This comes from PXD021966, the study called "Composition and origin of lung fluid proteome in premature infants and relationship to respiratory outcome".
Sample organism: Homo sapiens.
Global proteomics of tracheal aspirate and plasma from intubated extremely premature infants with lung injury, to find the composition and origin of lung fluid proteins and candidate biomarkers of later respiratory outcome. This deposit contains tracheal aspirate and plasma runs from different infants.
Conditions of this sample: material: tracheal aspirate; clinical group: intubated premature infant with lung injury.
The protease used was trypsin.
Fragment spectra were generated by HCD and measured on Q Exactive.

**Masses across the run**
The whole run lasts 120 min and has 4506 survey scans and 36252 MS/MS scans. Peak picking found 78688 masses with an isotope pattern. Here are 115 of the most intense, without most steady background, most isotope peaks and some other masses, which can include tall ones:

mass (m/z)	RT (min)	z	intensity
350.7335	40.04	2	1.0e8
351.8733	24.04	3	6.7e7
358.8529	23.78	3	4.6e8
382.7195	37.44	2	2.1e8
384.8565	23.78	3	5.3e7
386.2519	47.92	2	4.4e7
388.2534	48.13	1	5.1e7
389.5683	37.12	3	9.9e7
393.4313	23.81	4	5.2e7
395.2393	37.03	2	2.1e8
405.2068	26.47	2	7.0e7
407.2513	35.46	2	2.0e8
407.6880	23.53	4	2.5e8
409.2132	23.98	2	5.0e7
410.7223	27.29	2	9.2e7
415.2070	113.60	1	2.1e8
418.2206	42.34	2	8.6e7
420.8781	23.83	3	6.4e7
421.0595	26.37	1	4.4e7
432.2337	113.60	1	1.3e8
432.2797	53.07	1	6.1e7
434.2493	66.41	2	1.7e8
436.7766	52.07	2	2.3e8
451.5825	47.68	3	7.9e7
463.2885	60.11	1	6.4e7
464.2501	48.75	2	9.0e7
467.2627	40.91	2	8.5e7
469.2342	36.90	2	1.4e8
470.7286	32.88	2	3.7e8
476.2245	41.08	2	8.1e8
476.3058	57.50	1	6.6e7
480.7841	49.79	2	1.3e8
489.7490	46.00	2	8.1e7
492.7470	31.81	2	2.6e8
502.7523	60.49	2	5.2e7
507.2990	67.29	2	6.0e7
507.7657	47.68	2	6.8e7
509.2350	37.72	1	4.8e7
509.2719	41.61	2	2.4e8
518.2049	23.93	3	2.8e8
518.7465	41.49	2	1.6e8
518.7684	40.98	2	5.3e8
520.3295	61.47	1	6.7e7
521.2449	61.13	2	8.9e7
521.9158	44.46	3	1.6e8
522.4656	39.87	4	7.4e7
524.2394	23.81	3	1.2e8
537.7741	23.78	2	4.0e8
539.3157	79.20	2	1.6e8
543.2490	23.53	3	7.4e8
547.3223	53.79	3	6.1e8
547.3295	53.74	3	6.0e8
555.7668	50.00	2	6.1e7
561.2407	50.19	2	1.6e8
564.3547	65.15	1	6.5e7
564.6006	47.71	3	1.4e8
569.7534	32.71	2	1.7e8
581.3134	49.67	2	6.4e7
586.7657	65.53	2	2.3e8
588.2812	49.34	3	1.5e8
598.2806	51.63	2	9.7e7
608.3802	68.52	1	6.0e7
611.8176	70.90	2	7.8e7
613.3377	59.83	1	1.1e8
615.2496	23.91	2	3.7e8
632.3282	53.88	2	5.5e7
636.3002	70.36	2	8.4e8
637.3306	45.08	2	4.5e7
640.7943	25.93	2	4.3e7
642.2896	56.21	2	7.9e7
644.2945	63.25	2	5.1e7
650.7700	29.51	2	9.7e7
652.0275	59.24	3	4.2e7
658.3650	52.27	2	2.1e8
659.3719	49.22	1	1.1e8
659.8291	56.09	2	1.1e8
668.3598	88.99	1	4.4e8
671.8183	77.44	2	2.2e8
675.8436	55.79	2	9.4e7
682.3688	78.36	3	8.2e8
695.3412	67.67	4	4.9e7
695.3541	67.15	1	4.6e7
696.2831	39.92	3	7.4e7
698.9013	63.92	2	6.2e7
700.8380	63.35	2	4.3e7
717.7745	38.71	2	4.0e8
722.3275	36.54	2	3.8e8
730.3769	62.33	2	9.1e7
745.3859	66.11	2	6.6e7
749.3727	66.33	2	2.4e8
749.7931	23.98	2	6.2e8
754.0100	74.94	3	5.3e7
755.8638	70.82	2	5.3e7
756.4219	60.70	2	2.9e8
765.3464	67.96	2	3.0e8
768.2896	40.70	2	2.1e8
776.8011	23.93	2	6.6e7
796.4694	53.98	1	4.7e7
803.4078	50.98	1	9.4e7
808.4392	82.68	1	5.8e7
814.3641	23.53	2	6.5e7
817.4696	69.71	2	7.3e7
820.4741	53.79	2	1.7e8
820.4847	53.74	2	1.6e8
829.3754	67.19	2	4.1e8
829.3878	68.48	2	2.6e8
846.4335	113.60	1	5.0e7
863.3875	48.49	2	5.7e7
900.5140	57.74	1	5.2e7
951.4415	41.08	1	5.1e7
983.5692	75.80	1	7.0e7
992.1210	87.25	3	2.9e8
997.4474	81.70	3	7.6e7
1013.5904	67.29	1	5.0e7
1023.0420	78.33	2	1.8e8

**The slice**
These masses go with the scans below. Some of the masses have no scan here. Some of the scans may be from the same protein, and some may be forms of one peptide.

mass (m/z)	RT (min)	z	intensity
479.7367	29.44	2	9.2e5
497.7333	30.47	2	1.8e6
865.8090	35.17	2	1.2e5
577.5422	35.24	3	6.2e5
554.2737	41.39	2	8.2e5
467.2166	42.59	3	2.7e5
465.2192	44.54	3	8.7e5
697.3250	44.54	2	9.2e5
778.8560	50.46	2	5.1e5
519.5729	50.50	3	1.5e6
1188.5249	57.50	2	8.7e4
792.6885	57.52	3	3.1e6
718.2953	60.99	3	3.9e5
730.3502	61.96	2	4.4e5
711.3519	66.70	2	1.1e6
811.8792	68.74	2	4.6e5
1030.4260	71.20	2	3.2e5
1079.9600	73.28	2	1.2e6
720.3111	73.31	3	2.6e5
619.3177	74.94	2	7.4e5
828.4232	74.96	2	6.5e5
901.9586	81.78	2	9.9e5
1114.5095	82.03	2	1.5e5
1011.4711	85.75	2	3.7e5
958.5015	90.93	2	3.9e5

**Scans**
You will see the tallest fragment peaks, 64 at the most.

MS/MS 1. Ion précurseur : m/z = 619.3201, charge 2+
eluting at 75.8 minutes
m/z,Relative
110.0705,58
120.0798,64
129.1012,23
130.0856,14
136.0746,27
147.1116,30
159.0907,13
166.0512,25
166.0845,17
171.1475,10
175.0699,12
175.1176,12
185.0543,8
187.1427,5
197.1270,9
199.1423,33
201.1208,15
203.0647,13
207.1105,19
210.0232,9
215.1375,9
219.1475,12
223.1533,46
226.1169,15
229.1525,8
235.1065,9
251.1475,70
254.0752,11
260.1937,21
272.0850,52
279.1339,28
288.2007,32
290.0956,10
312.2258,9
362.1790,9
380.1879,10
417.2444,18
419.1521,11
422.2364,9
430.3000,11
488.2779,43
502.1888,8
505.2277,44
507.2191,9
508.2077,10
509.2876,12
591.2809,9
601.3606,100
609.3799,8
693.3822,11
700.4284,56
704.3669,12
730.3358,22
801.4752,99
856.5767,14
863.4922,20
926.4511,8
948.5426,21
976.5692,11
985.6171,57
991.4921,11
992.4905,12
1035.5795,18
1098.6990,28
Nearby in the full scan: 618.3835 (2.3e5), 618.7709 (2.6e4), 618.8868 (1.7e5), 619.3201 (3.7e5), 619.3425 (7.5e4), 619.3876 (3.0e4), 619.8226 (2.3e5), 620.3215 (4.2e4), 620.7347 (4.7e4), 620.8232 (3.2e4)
Proposed peptides:
  DSSFTVLAELR	0.99
Explained peaks: [(120.0798, "immonium F"), (175.0699, "a2"), (175.1176, "y1"), (185.0543, "b2-H2O"), (203.0647, "b2"), (272.0850, "b3-H2O"), (288.2007, "y2"), (290.0956, "b3"), (417.2444, "y3"), (419.1521, "b4-H2O"), (488.2779, "y4"), (509.2876, "y9-H2O++"), (601.3606, "y5"), (700.4284, "y6"), (801.4752, "y7"), (948.5426, "y8"), (1035.5795, "y9")]

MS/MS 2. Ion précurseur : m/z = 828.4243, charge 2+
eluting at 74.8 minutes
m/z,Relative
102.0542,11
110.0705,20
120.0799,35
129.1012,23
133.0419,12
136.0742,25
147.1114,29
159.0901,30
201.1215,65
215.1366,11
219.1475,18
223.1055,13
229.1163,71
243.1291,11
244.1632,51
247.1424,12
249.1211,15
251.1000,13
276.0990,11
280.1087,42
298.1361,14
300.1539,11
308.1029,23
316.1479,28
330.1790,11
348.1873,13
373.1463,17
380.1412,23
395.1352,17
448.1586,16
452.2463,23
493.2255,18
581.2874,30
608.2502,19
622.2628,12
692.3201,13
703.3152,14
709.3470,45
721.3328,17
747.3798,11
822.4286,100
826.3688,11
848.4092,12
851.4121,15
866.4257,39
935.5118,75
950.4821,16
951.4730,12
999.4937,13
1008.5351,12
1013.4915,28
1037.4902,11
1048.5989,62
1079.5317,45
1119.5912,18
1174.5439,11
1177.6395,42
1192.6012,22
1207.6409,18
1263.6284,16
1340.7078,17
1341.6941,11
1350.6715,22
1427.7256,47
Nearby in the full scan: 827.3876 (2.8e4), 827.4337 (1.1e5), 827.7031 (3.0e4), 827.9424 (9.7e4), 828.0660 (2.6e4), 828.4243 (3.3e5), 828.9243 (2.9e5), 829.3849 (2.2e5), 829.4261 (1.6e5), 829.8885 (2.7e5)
Proposed peptides:
  VESYELILQEGTFK	0.99
Explained peaks: [(102.0542, "immonium E"), (120.0799, "immonium F"), (129.1012, "y1-H2O"), (136.0742, "immonium Y"), (147.1114, "y1"), (201.1215, "a2"), (223.1055, "int SY-CO"), (229.1163, "b2"), (249.1211, "int TF"), (251.1000, "int SY"), (298.1361, "b3-H2O"), (316.1479, "b3"), (380.1412, "int ESY"), (452.2463, "y4"), (493.2255, "int SYEL"), (581.2874, "y5"), (608.2502, "b5"), (692.3201, "y6-NH3"), (709.3470, "y6"), (721.3328, "b6"), (822.4286, "y7"), (935.5118, "y8"), (1048.5989, "y9"), (1177.6395, "y10"), (1340.7078, "y11"), (1427.7256, "y12")]

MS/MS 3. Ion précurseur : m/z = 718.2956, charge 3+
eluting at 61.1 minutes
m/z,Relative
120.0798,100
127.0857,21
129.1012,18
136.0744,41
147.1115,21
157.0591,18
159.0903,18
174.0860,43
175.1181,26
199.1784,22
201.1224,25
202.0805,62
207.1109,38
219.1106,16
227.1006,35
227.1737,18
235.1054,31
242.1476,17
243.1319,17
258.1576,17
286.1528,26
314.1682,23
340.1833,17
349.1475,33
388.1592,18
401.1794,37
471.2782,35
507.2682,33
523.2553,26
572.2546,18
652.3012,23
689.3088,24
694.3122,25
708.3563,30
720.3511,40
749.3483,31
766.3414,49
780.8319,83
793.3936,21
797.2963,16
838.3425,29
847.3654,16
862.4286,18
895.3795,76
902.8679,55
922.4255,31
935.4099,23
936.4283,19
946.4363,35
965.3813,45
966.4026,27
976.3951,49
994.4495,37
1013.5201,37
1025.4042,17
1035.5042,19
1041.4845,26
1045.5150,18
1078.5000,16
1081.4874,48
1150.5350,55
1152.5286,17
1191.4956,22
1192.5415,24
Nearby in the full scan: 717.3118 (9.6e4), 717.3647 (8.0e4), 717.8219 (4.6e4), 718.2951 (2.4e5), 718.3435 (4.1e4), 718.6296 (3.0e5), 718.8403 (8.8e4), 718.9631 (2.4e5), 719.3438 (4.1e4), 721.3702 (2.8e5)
Proposed peptides:
  NSFEDPC[+57.0215]SLSVENENYAR with a sodium ion in place of a proton (+21.982 Da); the site is not settled	0.90
Explained peaks: [(120.0798, "immonium F"), (136.0744, "immonium Y"), (174.0860, "a2"), (175.1181, "y1"), (202.0805, "b2"), (349.1475, "b3"), (523.2553, "y4"), (652.3012, "y5"), (766.3414, "y6"), (838.3425, "y14++"), (895.3795, "y7"), (902.8679, "y15++"), (976.3951, "y16++"), (994.4495, "y8"), (1081.4874, "y9")]

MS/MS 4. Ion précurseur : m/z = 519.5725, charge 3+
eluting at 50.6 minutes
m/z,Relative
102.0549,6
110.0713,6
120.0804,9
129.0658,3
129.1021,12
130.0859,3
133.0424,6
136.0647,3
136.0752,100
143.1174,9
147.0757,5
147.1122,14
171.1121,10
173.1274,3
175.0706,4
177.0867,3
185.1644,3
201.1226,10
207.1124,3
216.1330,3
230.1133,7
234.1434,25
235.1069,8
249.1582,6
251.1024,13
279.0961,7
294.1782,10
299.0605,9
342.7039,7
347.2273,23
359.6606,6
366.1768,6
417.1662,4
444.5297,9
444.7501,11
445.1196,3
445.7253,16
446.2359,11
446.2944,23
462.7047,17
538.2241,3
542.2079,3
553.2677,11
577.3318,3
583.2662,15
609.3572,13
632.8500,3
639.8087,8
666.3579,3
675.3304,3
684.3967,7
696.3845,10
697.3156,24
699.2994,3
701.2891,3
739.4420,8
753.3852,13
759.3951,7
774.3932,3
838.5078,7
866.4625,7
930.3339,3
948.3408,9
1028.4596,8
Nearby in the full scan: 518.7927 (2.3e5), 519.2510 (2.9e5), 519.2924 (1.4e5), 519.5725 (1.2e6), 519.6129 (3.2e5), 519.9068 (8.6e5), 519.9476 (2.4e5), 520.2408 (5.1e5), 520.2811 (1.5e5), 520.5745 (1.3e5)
Proposed peptides:
  YDLHGDC[+57.0215]SYVLSK	0.99
Explained peaks: [(110.0713, "immonium H"), (129.1021, "y1-H2O"), (130.0859, "y1-NH3"), (133.0424, "immonium C(cam)"), (136.0752, "immonium Y"), (147.1122, "y1"), (173.1274, "int LS-CO"), (201.1226, "int LS"), (216.1330, "y2-H2O"), (234.1434, "y2"), (251.1024, "a2"), (279.0961, "b2"), (347.2273, "y3"), (366.1768, "int DLH"), (446.2944, "y4"), (583.2662, "y10++"), (609.3572, "y5"), (639.8087, "y11++"), (696.3845, "y6"), (697.3156, "y12++"), (701.2891, "b6"), (930.3339, "b8-H2O"), (948.3408, "b8"), (1028.4596, "y9")]

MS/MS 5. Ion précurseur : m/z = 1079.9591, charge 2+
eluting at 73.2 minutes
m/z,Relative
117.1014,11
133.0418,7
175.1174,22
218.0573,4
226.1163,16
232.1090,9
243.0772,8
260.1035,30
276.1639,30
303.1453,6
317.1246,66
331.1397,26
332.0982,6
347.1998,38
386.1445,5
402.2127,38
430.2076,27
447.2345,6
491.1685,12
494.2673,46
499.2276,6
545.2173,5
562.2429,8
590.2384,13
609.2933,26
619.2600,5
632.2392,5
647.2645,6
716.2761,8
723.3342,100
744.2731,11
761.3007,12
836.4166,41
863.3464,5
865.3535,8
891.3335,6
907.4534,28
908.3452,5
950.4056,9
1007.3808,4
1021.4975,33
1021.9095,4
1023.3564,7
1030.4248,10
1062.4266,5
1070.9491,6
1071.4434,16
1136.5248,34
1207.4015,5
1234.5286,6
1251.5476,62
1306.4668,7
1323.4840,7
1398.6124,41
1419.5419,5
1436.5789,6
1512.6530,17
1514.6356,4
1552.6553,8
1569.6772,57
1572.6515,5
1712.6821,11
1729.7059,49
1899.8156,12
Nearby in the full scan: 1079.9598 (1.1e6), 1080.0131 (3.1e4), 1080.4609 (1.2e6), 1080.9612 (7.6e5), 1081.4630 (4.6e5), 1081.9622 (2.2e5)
Proposed peptides:
  VC[+57.0215]GLC[+57.0215]GNFDDNAINDFATR	0.99
Explained peaks: [(133.0418, "immonium C(cam)"), (175.1174, "y1"), (218.0573, "int C[+57.0215]G"), (232.1090, "a2"), (260.1035, "b2"), (276.1639, "y2"), (317.1246, "b3"), (331.1397, "int C[+57.0215]GL"), (332.0982, "int C[+57.0215]GN"), (347.1998, "y3"), (402.2127, "a4"), (430.2076, "b4"), (491.1685, "int C[+57.0215]GLC[+57.0215]"), (494.2673, "y4"), (562.2429, "a5"), (590.2384, "b5"), (609.2933, "y5"), (723.3342, "y6"), (744.2731, "b7-NH3"), (761.3007, "b7"), (836.4166, "y7"), (865.3535, "y15++"), (891.3335, "b8-NH3"), (907.4534, "y8"), (950.4056, "y17++"), (1021.4975, "y9"), (1021.9095, "y18-NH3++"), (1030.4248, "y18++"), (1070.9491, "parent-H2O++"), (1071.4434, "parent-NH3++"), (1136.5248, "y10"), (1234.5286, "y11-NH3"), (1251.5476, "y11"), (1306.4668, "b12-NH3"), (1323.4840, "b12"), (1398.6124, "y12"), (1419.5419, "b13-NH3"), (1436.5789, "b13"), (1512.6530, "y13"), (1552.6553, "y14-NH3"), (1569.6772, "y14"), (1712.6821, "y15-NH3"), (1729.7059, "y15"), (1899.8156, "y17")]

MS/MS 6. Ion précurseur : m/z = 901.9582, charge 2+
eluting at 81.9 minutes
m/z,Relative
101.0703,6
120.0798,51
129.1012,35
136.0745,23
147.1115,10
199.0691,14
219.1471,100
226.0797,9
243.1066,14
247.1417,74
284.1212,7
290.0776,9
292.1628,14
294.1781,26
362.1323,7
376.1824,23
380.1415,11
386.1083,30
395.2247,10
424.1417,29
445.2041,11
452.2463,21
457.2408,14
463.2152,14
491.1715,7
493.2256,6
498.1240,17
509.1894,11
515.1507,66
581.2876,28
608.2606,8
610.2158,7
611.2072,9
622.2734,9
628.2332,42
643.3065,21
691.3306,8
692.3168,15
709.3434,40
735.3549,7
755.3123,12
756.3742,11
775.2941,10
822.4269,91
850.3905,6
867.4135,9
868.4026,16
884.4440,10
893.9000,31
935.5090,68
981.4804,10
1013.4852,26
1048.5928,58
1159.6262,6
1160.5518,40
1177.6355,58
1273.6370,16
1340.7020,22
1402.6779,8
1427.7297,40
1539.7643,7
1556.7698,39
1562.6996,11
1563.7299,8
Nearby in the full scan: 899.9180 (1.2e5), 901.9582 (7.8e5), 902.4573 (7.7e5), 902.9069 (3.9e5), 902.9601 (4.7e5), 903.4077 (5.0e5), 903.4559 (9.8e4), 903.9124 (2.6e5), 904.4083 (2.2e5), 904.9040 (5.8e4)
Against scan 2, this peptide measures about 147.07 Da heavier. Shared peaks include that scan's y5, y6, y7, y8, y9, y10, y11 and y12. Moved by the same mass: scan 2's b2 to 376.1824 (b3 here), b3 to 463.2152 (b4 here), b5 to 755.3123 (b6 here), b6 to 868.4026 (b7 here).
Proposed peptides:
  FVESYELILQEGTFK	0.99
Explained peaks: [(101.0703, "immonium Q"), (120.0798, "immonium F"), (129.1012, "y1-H2O"), (136.0745, "immonium Y"), (147.1115, "y1"), (219.1471, "a2"), (247.1417, "b2"), (294.1781, "y2"), (362.1323, "int ESY-H2O"), (376.1824, "b3"), (380.1415, "int ESY"), (395.2247, "y3"), (445.2041, "b4-H2O"), (452.2463, "y4"), (463.2152, "b4"), (493.2256, "int SYEL"), (581.2876, "y5"), (608.2606, "b5-H2O"), (691.3306, "y6-H2O"), (692.3168, "y6-NH3"), (709.3434, "y6"), (755.3123, "b6"), (822.4269, "y7"), (850.3905, "b7-H2O"), (868.4026, "b7"), (935.5090, "y8"), (981.4804, "b8"), (1048.5928, "y9"), (1159.6262, "y10-H2O"), (1177.6355, "y10"), (1340.7020, "y11"), (1427.7297, "y12"), (1556.7698, "y13")]

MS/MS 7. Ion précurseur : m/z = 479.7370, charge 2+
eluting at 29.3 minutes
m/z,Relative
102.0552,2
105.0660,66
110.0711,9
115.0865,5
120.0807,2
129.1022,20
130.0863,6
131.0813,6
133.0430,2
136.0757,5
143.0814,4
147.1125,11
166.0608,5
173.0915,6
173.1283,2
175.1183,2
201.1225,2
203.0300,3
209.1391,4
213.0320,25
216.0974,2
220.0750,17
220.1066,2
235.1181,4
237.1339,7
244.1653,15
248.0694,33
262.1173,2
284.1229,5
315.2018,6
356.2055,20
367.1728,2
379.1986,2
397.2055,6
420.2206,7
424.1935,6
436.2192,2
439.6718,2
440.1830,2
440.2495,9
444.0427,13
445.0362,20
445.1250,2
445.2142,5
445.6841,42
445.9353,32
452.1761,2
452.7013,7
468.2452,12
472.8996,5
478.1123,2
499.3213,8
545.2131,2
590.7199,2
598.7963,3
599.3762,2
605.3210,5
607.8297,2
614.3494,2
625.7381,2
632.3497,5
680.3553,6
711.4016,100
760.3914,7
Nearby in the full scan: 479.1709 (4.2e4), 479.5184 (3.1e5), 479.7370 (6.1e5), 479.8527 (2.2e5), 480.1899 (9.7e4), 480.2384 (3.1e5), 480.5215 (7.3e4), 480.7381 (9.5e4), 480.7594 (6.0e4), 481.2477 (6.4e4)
Proposed peptides:
  SC[+57.0215]PDALAPK	0.99
Explained peaks: [(129.1022, "y1-H2O"), (130.0863, "y1-NH3"), (133.0430, "immonium C(cam)"), (147.1125, "y1"), (220.0750, "a2"), (244.1653, "y2"), (248.0694, "b2"), (284.1229, "int PDA"), (315.2018, "y3"), (356.2055, "y7++"), (397.2055, "int PDAL"), (436.2192, "y8++"), (468.2452, "int PDALA"), (499.3213, "y5"), (614.3494, "y6"), (711.4016, "y7")]

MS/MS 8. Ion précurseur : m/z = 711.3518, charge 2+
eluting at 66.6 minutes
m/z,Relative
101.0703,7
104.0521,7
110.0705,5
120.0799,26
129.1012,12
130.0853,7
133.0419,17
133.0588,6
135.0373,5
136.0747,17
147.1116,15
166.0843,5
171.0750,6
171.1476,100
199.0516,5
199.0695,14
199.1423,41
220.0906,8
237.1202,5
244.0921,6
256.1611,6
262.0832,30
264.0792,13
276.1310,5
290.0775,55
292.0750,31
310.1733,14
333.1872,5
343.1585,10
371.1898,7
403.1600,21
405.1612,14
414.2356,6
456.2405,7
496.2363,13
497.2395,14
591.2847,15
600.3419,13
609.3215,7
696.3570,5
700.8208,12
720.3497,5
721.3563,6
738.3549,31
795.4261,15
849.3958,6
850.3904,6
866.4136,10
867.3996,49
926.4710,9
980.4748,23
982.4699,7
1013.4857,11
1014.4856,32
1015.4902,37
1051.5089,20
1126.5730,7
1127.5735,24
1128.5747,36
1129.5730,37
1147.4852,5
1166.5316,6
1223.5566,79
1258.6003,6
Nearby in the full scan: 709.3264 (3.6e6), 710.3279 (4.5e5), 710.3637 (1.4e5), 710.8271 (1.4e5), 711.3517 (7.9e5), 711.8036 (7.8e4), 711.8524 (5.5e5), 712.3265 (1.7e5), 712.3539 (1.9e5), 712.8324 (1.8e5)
Proposed peptides:
  VVGDALEFGNSWK	0.99
Explained peaks: [(120.0799, "immonium F"), (129.1012, "y1-H2O"), (130.0853, "y1-NH3"), (147.1116, "y1"), (171.1476, "a2"), (199.1423, "b2"), (244.0921, "int GDA"), (256.1611, "b3"), (333.1872, "y2"), (343.1585, "int VGDA"), (371.1898, "b4"), (591.2847, "y5"), (720.3497, "y6-H2O"), (738.3549, "y6"), (867.3996, "y7"), (980.4748, "y8"), (1051.5089, "y9"), (1166.5316, "y10"), (1223.5566, "y11")]

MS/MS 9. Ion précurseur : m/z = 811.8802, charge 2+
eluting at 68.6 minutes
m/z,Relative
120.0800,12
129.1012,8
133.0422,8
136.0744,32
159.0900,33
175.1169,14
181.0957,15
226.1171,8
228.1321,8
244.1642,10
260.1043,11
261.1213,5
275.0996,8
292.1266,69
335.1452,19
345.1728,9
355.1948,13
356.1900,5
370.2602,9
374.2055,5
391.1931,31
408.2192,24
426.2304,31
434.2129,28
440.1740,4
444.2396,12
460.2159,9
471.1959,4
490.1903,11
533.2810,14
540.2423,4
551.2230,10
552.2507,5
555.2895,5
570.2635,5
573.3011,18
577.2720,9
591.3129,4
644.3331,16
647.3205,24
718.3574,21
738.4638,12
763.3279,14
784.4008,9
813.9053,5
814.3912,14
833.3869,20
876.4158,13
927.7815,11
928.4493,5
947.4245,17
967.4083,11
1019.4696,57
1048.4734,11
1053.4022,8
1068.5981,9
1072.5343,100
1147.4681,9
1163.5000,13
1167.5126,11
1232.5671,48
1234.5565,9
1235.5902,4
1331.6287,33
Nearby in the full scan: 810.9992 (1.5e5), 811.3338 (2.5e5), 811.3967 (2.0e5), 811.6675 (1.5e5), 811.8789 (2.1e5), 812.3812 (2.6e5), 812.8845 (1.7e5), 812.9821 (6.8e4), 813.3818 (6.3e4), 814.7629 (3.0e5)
Proposed peptides:
  YQVC[+57.0215]PVLADIEC[+57.0215]R	0.99
Explained peaks: [(133.0422, "immonium C(cam)"), (136.0744, "immonium Y"), (175.1169, "y1"), (275.0996, "b2-NH3"), (292.1266, "b2"), (335.1452, "y2"), (391.1931, "b3"), (551.2230, "b4"), (577.2720, "y4"), (763.3279, "y6"), (876.4158, "y7"), (1072.5343, "y9"), (1232.5671, "y10"), (1331.6287, "y11")]

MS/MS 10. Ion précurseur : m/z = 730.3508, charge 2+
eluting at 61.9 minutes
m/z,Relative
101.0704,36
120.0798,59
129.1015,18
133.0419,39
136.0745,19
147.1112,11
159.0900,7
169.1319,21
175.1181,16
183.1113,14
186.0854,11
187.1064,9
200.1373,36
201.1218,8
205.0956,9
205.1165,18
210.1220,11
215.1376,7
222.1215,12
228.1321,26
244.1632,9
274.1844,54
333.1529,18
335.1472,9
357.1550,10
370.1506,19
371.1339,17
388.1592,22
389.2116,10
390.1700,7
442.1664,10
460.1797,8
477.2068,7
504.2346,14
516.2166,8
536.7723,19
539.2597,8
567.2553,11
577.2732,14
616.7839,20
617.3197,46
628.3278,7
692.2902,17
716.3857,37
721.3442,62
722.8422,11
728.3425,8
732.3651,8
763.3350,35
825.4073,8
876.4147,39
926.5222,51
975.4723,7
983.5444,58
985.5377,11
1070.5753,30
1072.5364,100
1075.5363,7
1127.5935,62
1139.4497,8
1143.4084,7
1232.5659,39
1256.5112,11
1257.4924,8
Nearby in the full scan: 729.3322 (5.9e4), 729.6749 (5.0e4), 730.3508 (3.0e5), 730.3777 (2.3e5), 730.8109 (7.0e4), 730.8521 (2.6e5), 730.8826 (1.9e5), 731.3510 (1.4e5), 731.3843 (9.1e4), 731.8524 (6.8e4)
Compared with scan 9, this peptide measures about 163.06 Da lighter. Shared peaks include that scan's y1, y2, y4, y6, y7, y9 and y10. Shifted by that mass: that scan's b3 to 228.1321 (b2 here), b4 to 388.1592 (b3 here).
Proposed peptides:
  QVC[+57.0215]PVLADIEC[+57.0215]R	0.99
Explained peaks: [(101.0704, "a1"), (133.0419, "immonium C(cam)"), (175.1181, "y1"), (200.1373, "a2"), (210.1220, "b2-H2O"), (228.1321, "b2"), (335.1472, "y2"), (357.1550, "int VC[+57.0215]P"), (370.1506, "b3-H2O"), (371.1339, "b3-NH3"), (388.1592, "b3"), (536.7723, "y9++"), (567.2553, "b5-NH3"), (577.2732, "y4"), (616.7839, "y10++"), (692.2902, "y5"), (721.3442, "parent-H2O++"), (763.3350, "y6"), (876.4147, "y7"), (975.4723, "y8"), (1072.5364, "y9"), (1232.5659, "y10")]

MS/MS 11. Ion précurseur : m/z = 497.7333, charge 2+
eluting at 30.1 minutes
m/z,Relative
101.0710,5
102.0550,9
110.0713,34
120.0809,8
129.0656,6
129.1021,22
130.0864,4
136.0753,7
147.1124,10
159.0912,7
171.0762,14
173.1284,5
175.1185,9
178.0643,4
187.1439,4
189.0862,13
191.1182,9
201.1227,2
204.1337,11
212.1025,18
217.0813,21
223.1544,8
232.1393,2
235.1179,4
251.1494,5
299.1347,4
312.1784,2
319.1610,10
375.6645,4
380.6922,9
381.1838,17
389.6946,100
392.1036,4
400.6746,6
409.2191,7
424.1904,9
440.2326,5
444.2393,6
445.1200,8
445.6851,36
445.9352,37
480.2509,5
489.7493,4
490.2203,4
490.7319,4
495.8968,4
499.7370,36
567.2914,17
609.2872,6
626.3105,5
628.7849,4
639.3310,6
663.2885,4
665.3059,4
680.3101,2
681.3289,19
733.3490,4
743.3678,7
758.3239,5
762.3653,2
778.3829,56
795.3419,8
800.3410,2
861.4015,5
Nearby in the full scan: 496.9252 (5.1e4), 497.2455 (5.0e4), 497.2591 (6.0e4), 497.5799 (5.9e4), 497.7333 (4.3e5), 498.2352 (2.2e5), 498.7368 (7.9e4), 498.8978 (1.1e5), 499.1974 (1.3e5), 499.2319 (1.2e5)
Proposed peptides:
  TDPNSAFSR	0.99
Explained peaks: [(120.0809, "immonium F"), (175.1185, "y1"), (189.0862, "a2"), (217.0813, "b2"), (299.1347, "int PNS"), (380.6922, "y7-H2O++"), (381.1838, "y7-NH3++"), (389.6946, "y7++"), (409.2191, "y3"), (480.2509, "y4"), (567.2914, "y5"), (681.3289, "y6"), (778.3829, "y7")]

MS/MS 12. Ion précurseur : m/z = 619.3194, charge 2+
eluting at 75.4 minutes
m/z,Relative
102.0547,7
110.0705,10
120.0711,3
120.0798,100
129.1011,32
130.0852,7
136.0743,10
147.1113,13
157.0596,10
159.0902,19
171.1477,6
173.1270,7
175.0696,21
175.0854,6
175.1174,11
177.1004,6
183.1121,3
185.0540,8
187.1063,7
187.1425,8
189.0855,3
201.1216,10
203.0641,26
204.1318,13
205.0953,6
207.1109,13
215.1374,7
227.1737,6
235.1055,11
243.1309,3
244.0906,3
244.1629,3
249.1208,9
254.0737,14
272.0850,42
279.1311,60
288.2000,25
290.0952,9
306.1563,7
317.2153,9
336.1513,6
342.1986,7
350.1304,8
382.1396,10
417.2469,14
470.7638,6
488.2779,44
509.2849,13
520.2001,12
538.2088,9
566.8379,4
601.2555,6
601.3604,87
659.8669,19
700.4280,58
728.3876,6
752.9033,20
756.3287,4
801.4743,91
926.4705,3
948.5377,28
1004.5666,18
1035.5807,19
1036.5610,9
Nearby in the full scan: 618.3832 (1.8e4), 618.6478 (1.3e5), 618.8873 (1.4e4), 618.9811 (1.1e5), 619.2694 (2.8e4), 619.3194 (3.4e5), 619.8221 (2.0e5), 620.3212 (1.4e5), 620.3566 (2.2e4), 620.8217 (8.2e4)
The same precursor as scan 1 and at about the same time. Shared peaks include scan 1's y1, y2, y4, y5, y6, y7, y8 and y9.
Proposed peptides:
  DSSFTVLAELR	0.99
Explained peaks: [(102.0547, "immonium E"), (120.0798, "immonium F"), (173.1270, "int TV-CO"), (175.0696, "a2"), (175.1174, "y1"), (183.1121, "int TV-H2O"), (185.0540, "b2-H2O"), (201.1216, "int TV"), (203.0641, "b2"), (207.1109, "int SF-CO"), (215.1374, "int EL-CO"), (235.1055, "int SF"), (243.1309, "int EL"), (249.1208, "int FT"), (272.0850, "b3-H2O"), (288.2000, "y2"), (290.0952, "b3"), (336.1513, "int SFT"), (488.2779, "y4"), (509.2849, "y9-H2O++"), (520.2001, "b5-H2O"), (538.2088, "b5"), (601.3604, "y5"), (700.4280, "y6"), (801.4743, "y7"), (948.5377, "y8"), (1035.5807, "y9")]

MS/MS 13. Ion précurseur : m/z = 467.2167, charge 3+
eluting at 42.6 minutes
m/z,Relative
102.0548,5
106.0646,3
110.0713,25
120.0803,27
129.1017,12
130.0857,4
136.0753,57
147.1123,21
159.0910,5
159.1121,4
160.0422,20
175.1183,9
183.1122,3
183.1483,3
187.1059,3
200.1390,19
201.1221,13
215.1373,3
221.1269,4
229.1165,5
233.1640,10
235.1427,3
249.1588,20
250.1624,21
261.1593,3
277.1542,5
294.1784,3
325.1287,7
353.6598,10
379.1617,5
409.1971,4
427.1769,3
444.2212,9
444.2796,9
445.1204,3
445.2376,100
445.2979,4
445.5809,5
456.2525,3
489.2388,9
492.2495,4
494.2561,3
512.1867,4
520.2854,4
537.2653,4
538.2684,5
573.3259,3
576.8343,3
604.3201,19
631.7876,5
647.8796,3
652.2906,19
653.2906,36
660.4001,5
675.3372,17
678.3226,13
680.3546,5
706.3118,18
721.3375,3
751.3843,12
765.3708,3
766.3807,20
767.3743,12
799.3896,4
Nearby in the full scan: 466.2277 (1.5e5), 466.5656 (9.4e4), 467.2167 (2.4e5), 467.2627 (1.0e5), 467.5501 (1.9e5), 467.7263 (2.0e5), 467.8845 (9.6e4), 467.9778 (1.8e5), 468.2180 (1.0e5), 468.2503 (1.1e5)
Proposed peptides:
  HC[+57.0215]DVHFGLVC[+57.0215]R	0.75
  another sequence or form	0.25
Explained peaks: [(110.0713, "immonium H"), (120.0803, "immonium F"), (175.1183, "y1"), (325.1287, "b5++"), (427.1769, "b7++"), (494.2561, "y8++"), (512.1867, "b4"), (604.3201, "y5"), (631.7876, "y10++"), (751.3843, "y6")]

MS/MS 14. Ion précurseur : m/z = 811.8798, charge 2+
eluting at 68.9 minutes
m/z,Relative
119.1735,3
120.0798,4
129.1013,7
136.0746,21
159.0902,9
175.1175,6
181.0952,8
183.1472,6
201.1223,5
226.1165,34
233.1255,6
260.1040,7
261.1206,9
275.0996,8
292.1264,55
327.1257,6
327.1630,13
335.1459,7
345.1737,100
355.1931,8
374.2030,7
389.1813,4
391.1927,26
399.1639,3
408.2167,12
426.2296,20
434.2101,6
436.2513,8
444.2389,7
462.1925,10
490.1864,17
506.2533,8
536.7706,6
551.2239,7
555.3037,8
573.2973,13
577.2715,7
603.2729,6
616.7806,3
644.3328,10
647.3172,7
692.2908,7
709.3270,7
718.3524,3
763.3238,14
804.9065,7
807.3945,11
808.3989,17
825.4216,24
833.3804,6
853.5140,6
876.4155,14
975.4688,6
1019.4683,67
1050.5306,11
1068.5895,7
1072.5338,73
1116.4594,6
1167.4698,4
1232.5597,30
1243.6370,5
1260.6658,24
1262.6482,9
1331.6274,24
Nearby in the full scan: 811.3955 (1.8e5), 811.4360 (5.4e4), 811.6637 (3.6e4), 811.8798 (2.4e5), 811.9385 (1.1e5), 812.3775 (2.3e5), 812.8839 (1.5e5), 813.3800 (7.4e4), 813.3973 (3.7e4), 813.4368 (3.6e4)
Same precursor as scan 9 and at about the same time. Shared peaks include that scan's y1, y2, y4, y6, y7, y9, y10 and y11.
Proposed peptides:
  YQVC[+57.0215]PVLADIEC[+57.0215]R	0.99
Explained peaks: [(136.0746, "immonium Y"), (175.1175, "y1"), (275.0996, "b2-NH3"), (292.1264, "b2"), (335.1459, "y2"), (391.1927, "b3"), (536.7706, "y9++"), (551.2239, "b4"), (577.2715, "y4"), (616.7806, "y10++"), (692.2908, "y5"), (763.3238, "y6"), (876.4155, "y7"), (1072.5338, "y9"), (1232.5597, "y10"), (1331.6274, "y11")]

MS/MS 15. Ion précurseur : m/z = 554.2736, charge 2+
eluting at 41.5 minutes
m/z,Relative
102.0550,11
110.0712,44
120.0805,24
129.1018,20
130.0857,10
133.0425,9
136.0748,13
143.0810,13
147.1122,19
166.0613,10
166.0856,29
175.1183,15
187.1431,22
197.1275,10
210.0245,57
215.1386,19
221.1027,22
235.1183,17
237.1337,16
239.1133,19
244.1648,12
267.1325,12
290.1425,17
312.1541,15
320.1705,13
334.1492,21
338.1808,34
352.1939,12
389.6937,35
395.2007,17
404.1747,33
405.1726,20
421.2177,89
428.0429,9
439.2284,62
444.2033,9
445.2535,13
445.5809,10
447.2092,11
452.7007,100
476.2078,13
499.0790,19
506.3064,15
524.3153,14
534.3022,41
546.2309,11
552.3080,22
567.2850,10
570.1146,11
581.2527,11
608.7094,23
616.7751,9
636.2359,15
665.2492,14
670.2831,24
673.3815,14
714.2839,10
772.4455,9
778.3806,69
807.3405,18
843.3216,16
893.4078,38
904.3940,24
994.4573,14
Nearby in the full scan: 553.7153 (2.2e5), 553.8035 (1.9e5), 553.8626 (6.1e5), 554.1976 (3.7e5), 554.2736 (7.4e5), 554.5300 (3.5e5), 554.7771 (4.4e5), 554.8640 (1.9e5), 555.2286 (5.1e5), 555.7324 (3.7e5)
Compared with scan 11, the neutral mass is about 113.08 Da heavier. Shared peaks include that scan's y1, y5, y7 and y7++.
Proposed peptides:
  LTDPNSAFSR	0.99
Explained peaks: [(120.0805, "immonium F"), (175.1183, "y1"), (187.1431, "a2"), (197.1275, "b2-H2O"), (215.1386, "b2"), (312.1541, "b3-H2O"), (389.6937, "y7++"), (447.2092, "y8++"), (567.2850, "y5"), (778.3806, "y7"), (893.4078, "y8"), (994.4573, "y9")]

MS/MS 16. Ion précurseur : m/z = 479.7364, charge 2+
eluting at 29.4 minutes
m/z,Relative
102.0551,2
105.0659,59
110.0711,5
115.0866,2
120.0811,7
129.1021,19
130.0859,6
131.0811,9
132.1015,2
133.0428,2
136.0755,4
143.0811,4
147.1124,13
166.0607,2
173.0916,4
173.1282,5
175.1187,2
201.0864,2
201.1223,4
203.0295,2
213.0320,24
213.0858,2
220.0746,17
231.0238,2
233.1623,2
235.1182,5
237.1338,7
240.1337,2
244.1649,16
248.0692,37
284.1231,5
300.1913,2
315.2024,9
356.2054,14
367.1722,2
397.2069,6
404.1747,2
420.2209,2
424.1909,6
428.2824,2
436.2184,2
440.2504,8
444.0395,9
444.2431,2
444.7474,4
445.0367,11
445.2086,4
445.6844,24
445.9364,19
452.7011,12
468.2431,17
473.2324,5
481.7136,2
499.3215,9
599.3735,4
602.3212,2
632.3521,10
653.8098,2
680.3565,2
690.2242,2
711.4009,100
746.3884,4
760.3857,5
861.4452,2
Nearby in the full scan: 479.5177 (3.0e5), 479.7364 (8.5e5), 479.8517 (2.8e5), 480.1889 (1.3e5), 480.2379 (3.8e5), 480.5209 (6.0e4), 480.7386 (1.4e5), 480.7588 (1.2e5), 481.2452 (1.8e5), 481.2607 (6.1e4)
Same precursor as scan 7 and at about the same time. The peaks in common include that scan's b2, y1, y2, y3, y5, y7, y7++ and y8++.
Proposed peptides:
  SC[+57.0215]PDALAPK	0.99
Explained peaks: [(129.1021, "y1-H2O"), (130.0859, "y1-NH3"), (133.0428, "immonium C(cam)"), (147.1124, "y1"), (220.0746, "a2"), (244.1649, "y2"), (248.0692, "b2"), (284.1231, "int PDA"), (315.2024, "y3"), (356.2054, "y7++"), (397.2069, "int PDAL"), (428.2824, "y4"), (436.2184, "y8++"), (468.2431, "int PDALA"), (499.3215, "y5"), (711.4009, "y7")]

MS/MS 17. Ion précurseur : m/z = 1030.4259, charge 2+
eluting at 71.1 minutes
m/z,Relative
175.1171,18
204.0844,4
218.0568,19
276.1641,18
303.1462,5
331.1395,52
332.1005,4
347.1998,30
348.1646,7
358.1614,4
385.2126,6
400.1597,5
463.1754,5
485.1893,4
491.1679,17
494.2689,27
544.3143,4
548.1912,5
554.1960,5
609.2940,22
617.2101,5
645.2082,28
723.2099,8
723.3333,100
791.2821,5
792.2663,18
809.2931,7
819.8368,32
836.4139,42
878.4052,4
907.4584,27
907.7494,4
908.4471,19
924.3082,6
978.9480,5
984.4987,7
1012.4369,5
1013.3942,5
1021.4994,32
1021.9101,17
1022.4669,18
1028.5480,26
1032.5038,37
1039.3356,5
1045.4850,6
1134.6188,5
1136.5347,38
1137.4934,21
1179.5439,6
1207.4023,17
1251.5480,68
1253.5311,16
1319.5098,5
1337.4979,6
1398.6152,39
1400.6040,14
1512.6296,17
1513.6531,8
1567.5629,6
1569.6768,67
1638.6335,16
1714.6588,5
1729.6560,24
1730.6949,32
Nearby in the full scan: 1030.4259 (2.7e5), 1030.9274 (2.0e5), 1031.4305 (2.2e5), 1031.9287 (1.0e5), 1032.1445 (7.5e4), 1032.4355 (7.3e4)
Relative to scan 5, this peptide measures about 99.07 Da lighter. The peaks in common include that scan's y6, y7, y8, y9, y10, y11, y12 and y14. Shifted by that mass: scan 5's b3 to 218.0568 (b2 here), b4 to 331.1395 (b3 here), b5 to 491.1679 (b4 here), b13 to 1337.4979 (b12 here).
Proposed peptides:
  C[+57.0215]GLC[+57.0215]GNFDDNAINDFATR	0.99
Explained peaks: [(175.1171, "y1"), (218.0568, "b2"), (276.1641, "y2"), (303.1462, "a3"), (331.1395, "b3"), (332.1005, "int C[+57.0215]GN"), (347.1998, "y3"), (463.1754, "a4"), (491.1679, "b4"), (494.2689, "y4"), (548.1912, "b5"), (609.2940, "y5"), (645.2082, "b6-NH3"), (723.3333, "y6"), (791.2821, "b7-H2O"), (792.2663, "b7-NH3"), (809.2931, "b7"), (836.4139, "y7"), (907.4584, "y8"), (1021.4994, "y9"), (1021.9101, "parent-NH3++"), (1136.5347, "y10"), (1207.4023, "b11-NH3"), (1251.5480, "y11"), (1319.5098, "b12-H2O"), (1337.4979, "b12"), (1398.6152, "y12"), (1569.6768, "y14")]

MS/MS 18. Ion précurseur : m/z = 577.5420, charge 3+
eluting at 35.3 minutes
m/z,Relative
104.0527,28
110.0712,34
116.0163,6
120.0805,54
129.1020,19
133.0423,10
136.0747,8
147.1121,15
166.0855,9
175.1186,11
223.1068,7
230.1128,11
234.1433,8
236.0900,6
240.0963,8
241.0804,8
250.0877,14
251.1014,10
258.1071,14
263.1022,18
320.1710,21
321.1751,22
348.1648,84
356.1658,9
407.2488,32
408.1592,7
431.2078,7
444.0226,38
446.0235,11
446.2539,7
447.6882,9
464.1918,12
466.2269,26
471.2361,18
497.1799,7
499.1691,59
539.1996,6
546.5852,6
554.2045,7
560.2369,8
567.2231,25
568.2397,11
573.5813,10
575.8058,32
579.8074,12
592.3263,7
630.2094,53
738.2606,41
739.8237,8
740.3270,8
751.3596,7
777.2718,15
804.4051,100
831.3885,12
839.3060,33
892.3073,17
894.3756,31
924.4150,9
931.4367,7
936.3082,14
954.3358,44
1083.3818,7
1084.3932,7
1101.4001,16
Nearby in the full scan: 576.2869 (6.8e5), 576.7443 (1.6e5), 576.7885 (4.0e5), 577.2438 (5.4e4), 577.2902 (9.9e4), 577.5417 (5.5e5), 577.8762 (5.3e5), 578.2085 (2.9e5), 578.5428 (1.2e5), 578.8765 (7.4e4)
Proposed peptides:
  HSNC[+57.0215]MFDTC[+57.0215]NC[+57.0215]ER	0.99
Explained peaks: [(104.0527, "immonium M"), (110.0712, "immonium H"), (120.0805, "immonium F"), (133.0423, "immonium C(cam)"), (175.1186, "y1"), (241.0804, "b4-H2O++"), (250.0877, "b4++"), (464.1918, "y3"), (497.1799, "b8++"), (499.1691, "b4"), (630.2094, "b5"), (738.2606, "y5"), (777.2718, "b6"), (839.3060, "y6"), (892.3073, "b7"), (954.3358, "y7"), (1083.3818, "y8-H2O"), (1084.3932, "y8-NH3"), (1101.4001, "y8")]

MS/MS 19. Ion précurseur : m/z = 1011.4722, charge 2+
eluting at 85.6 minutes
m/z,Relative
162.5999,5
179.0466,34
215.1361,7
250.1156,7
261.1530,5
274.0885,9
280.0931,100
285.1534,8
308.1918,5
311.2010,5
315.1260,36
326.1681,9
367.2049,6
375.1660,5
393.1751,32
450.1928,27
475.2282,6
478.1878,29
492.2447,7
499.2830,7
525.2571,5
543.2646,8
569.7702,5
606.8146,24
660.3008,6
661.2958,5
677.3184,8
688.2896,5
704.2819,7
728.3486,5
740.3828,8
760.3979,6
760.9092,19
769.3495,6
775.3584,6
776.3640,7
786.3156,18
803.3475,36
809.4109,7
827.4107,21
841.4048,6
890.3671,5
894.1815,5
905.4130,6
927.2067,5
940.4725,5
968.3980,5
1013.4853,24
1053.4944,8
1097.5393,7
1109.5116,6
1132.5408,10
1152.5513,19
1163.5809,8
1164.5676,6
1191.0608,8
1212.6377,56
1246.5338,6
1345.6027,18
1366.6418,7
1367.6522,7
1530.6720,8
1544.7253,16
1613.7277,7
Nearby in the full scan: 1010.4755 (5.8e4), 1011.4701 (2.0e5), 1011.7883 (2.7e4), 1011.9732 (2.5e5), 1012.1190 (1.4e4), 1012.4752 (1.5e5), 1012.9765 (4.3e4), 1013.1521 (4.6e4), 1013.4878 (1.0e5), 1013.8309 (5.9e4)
Proposed peptides:
  AENYPEVSIDQVGQVLTC[+57.0215]	0.99
Explained peaks: [(179.0466, "y1"), (215.1361, "int LT"), (280.0931, "y2"), (285.1534, "int QVG"), (315.1260, "b3"), (326.1681, "int PEV"), (375.1660, "y3-H2O"), (393.1751, "y3"), (450.1928, "a4"), (478.1878, "b4"), (492.2447, "y4"), (660.3008, "y6-NH3"), (677.3184, "y6"), (704.2819, "b6"), (775.3584, "a7"), (786.3156, "b7-NH3"), (803.3475, "b7"), (1246.5338, "b11"), (1345.6027, "b12")]

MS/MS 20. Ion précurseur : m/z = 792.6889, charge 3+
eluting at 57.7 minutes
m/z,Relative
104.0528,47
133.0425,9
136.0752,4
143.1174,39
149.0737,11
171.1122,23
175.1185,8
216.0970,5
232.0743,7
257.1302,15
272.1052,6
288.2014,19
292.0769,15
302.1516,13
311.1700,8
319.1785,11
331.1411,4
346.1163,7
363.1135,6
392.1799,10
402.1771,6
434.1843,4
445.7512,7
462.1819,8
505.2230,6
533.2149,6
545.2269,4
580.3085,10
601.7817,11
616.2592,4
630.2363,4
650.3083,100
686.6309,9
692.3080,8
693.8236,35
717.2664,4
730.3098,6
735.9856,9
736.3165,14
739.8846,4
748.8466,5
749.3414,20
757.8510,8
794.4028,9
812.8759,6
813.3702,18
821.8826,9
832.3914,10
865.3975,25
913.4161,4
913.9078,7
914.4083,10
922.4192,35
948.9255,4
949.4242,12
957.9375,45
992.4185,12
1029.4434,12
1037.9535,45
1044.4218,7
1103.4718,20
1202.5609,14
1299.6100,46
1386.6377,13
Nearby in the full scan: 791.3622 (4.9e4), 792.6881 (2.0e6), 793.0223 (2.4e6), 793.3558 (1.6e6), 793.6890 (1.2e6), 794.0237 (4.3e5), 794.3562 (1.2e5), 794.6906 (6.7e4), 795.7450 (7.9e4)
Proposed peptides:
  GLMC[+57.0215]ANSQQSPPLC[+57.0215]HDYELR	0.99
Explained peaks: [(104.0528, "immonium M"), (133.0425, "immonium C(cam)"), (136.0752, "immonium Y"), (143.1174, "a2"), (171.1122, "b2"), (175.1185, "y1"), (216.0970, "int SQ"), (232.0743, "int C[+57.0215]A"), (288.2014, "y2"), (292.0769, "int MC[+57.0215]"), (302.1516, "b3"), (346.1163, "int C[+57.0215]AN"), (363.1135, "int MC[+57.0215]A"), (434.1843, "a4"), (462.1819, "b4"), (505.2230, "a5"), (533.2149, "b5"), (580.3085, "y4"), (601.7817, "y9++"), (630.2363, "b6-NH3"), (650.3083, "y10++"), (692.3080, "y17+++"), (693.8236, "y11++"), (717.2664, "b7-NH3"), (735.9856, "y18+++"), (736.3165, "y18+++ isotope"), (748.8466, "y12-H2O++"), (749.3414, "y12-NH3++"), (757.8510, "y12++"), (812.8759, "y13-H2O++"), (813.3702, "y13-NH3++"), (821.8826, "y13++"), (832.3914, "y6"), (865.3975, "y14++"), (913.4161, "y15-H2O++"), (913.9078, "y15-NH3++"), (914.4083, "y15-NH3++ isotope"), (922.4192, "y15++"), (948.9255, "y16-H2O++"), (949.4242, "y16-NH3++"), (957.9375, "y16++"), (992.4185, "y7"), (1029.4434, "y17-NH3++"), (1037.9535, "y17++"), (1103.4718, "y18++"), (1202.5609, "y9"), (1299.6100, "y10"), (1386.6377, "y11")]

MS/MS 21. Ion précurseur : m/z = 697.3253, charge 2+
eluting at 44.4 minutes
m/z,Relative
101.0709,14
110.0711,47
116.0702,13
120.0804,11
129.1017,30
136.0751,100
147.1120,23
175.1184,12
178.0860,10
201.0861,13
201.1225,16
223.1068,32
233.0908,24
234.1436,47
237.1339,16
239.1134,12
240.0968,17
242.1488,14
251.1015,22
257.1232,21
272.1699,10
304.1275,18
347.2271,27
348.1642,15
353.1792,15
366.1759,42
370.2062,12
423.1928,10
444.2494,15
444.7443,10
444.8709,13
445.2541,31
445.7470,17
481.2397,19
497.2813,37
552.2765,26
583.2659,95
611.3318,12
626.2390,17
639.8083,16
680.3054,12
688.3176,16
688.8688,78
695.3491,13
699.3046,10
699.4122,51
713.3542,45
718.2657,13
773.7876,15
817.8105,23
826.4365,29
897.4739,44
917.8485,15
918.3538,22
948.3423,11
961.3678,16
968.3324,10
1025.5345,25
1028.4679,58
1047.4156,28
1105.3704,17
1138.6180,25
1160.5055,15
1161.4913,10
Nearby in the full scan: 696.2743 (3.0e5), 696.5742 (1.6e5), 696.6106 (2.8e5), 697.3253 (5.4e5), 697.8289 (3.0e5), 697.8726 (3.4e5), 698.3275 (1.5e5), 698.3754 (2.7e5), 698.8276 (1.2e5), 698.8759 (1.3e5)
Compared with scan 4, the neutral mass is about 163.06 Da lighter. Recurring here: that scan's y1, y2, y3, y9, y10++ and y11++.
Proposed peptides:
  DLHGDC[+57.0215]SYVLSK	0.99
Explained peaks: [(110.0711, "immonium H"), (129.1017, "y1-H2O"), (136.0751, "immonium Y"), (147.1120, "y1"), (201.1225, "a2"), (234.1436, "y2"), (347.2271, "y3"), (348.1642, "b3-H2O"), (366.1759, "b3"), (423.1928, "b4"), (583.2659, "y10++"), (639.8083, "y11++"), (688.3176, "parent-H2O++"), (948.3423, "b8"), (1028.4679, "y9"), (1047.4156, "b9"), (1160.5055, "b10")]

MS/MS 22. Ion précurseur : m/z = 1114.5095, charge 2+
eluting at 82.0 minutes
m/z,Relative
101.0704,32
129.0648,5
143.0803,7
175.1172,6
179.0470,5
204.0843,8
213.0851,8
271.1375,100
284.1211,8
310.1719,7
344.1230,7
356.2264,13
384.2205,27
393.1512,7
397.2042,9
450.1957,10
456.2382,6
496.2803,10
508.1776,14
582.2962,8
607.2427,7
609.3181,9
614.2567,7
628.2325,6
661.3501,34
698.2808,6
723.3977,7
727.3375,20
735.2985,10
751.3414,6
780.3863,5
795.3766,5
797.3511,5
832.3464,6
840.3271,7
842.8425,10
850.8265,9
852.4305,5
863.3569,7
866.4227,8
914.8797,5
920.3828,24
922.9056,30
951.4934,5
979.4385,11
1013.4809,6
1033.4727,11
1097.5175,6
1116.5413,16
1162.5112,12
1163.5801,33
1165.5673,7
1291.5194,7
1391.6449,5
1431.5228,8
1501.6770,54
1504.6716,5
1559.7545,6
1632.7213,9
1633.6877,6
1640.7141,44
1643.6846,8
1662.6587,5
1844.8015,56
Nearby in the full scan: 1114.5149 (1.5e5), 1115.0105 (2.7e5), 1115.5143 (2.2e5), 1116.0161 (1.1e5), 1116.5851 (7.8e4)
Proposed peptides:
  AAQLPDMPLEELGQQVDCDR	0.99
Explained peaks: [(101.0704, "immonium Q"), (143.0803, "b2"), (175.1172, "y1"), (213.0851, "int PD"), (271.1375, "b3"), (344.1230, "int PDM"), (356.2264, "a4"), (384.2205, "b4"), (393.1512, "y3"), (508.1776, "y4"), (607.2427, "y5"), (727.3375, "b7"), (735.2985, "y6"), (751.3414, "y13++"), (863.3569, "y7"), (920.3828, "y8"), (922.9056, "y16++"), (979.4385, "y17++"), (1033.4727, "y9"), (1162.5112, "y10"), (1501.6770, "y13"), (1632.7213, "y14"), (1844.8015, "y16")]

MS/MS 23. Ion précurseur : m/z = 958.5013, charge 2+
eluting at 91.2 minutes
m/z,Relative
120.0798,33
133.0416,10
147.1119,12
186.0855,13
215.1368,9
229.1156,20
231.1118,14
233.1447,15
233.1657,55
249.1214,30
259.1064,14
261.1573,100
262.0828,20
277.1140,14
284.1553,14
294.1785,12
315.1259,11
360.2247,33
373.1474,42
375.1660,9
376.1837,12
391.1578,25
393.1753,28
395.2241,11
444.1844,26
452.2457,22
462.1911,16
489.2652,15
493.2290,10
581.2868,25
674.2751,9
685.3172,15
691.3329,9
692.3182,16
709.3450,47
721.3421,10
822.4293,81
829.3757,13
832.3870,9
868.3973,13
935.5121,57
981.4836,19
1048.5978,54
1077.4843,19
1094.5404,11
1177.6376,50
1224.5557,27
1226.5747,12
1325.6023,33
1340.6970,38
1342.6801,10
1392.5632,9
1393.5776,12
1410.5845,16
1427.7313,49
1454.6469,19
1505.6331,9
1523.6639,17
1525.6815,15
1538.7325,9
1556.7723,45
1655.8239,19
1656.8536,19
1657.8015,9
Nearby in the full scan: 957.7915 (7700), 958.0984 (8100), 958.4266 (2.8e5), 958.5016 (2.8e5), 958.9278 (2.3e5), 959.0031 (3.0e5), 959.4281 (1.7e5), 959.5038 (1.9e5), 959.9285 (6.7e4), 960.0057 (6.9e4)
Compared with scan 6, the neutral mass is about 113.09 Da heavier. Shared peaks include scan 6's y6, y7, y8, y9, y10, y11, y12 and y13. Moved by the same mass: scan 6's b2 to 360.2247 (b3 here), b3 to 489.2652 (b4 here), b6 to 868.3973 (b7 here), b7 to 981.4836 (b8 here).
Proposed peptides:
  LFVESYELILQEGTFK	0.99
Explained peaks: [(120.0798, "immonium F"), (147.1119, "y1"), (229.1156, "int VE"), (231.1118, "int TF-H2O"), (233.1657, "a2"), (249.1214, "int TF"), (261.1573, "b2"), (294.1785, "y2"), (315.1259, "int QEG"), (360.2247, "b3"), (376.1837, "int FVE"), (395.2241, "y3"), (452.2457, "y4"), (489.2652, "b4"), (581.2868, "y5"), (691.3329, "y6-H2O"), (692.3182, "y6-NH3"), (709.3450, "y6"), (721.3421, "b6-H2O"), (822.4293, "y7"), (868.3973, "b7"), (935.5121, "y8"), (981.4836, "b8"), (1048.5978, "y9"), (1177.6376, "y10"), (1340.6970, "y11"), (1427.7313, "y12"), (1556.7723, "y13"), (1655.8239, "y14")]

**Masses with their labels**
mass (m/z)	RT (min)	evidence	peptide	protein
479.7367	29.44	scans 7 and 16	SC[+57.0215]PDALAPK	MUC5B (or a close relative)
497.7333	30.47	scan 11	TDPNSAFSR	MUC5B
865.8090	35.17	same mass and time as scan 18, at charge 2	HSNC[+57.0215]MFDTC[+57.0215]NC[+57.0215]ER	MUC5B
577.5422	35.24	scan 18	HSNC[+57.0215]MFDTC[+57.0215]NC[+57.0215]ER	MUC5B
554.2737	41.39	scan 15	LTDPNSAFSR	MUC5B
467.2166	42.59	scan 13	HC[+57.0215]DVHFGLVC[+57.0215]R (uncertain)	MUC5B, if the peptide is right
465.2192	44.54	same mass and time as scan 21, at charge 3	DLHGDC[+57.0215]SYVLSK	MUC5B
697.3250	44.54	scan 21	DLHGDC[+57.0215]SYVLSK	MUC5B
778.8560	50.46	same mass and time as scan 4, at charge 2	YDLHGDC[+57.0215]SYVLSK	MUC5B
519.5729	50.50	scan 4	YDLHGDC[+57.0215]SYVLSK	MUC5B
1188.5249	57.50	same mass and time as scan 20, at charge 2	GLMC[+57.0215]ANSQQSPPLC[+57.0215]HDYELR	MUC5B
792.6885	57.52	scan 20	GLMC[+57.0215]ANSQQSPPLC[+57.0215]HDYELR	MUC5B
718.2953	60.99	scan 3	NSFEDPC[+57.0215]SLSVENENYAR with a sodium ion in place of a proton (+21.982 Da) (unlocalised)	MUC5B
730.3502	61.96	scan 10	QVC[+57.0215]PVLADIEC[+57.0215]R	MUC5B
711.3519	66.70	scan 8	VVGDALEFGNSWK	MUC5B
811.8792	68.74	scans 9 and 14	YQVC[+57.0215]PVLADIEC[+57.0215]R	MUC5B
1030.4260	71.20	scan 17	C[+57.0215]GLC[+57.0215]GNFDDNAINDFATR	MUC5B
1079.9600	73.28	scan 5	VC[+57.0215]GLC[+57.0215]GNFDDNAINDFATR	MUC5B
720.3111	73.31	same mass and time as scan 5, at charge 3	VC[+57.0215]GLC[+57.0215]GNFDDNAINDFATR	MUC5B
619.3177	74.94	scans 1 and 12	DSSFTVLAELR	MUC5B
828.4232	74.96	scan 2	VESYELILQEGTFK	MUC5B
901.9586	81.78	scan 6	FVESYELILQEGTFK	MUC5B
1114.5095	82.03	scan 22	AAQLPDMPLEELGQQVDCDR	MUC5B
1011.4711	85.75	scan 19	AENYPEVSIDQVGQVLTC[+57.0215]	MUC5B
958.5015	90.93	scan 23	LFVESYELILQEGTFK	MUC5B

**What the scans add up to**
- Scans 1, 2, 3, 4, 5, 6, 7, 8, 9, 10, 11, 12, 14, 15, 16, 17, 18, 19, 20, 21, 22 and 23: 19 peptides of Mucin-5B (MUC5B, Q9HC84). These scans cover residues 441-453, 457-467, 602-619, 625-634, 645-657, 957-972, 1022-1040, 1044-1056, 1060-1068, 1369-1401, 1404-1423 and 1832-1849 of its 5762 residues. 1 of the peptides could also come from a close relative. Scan 13 may belong here too.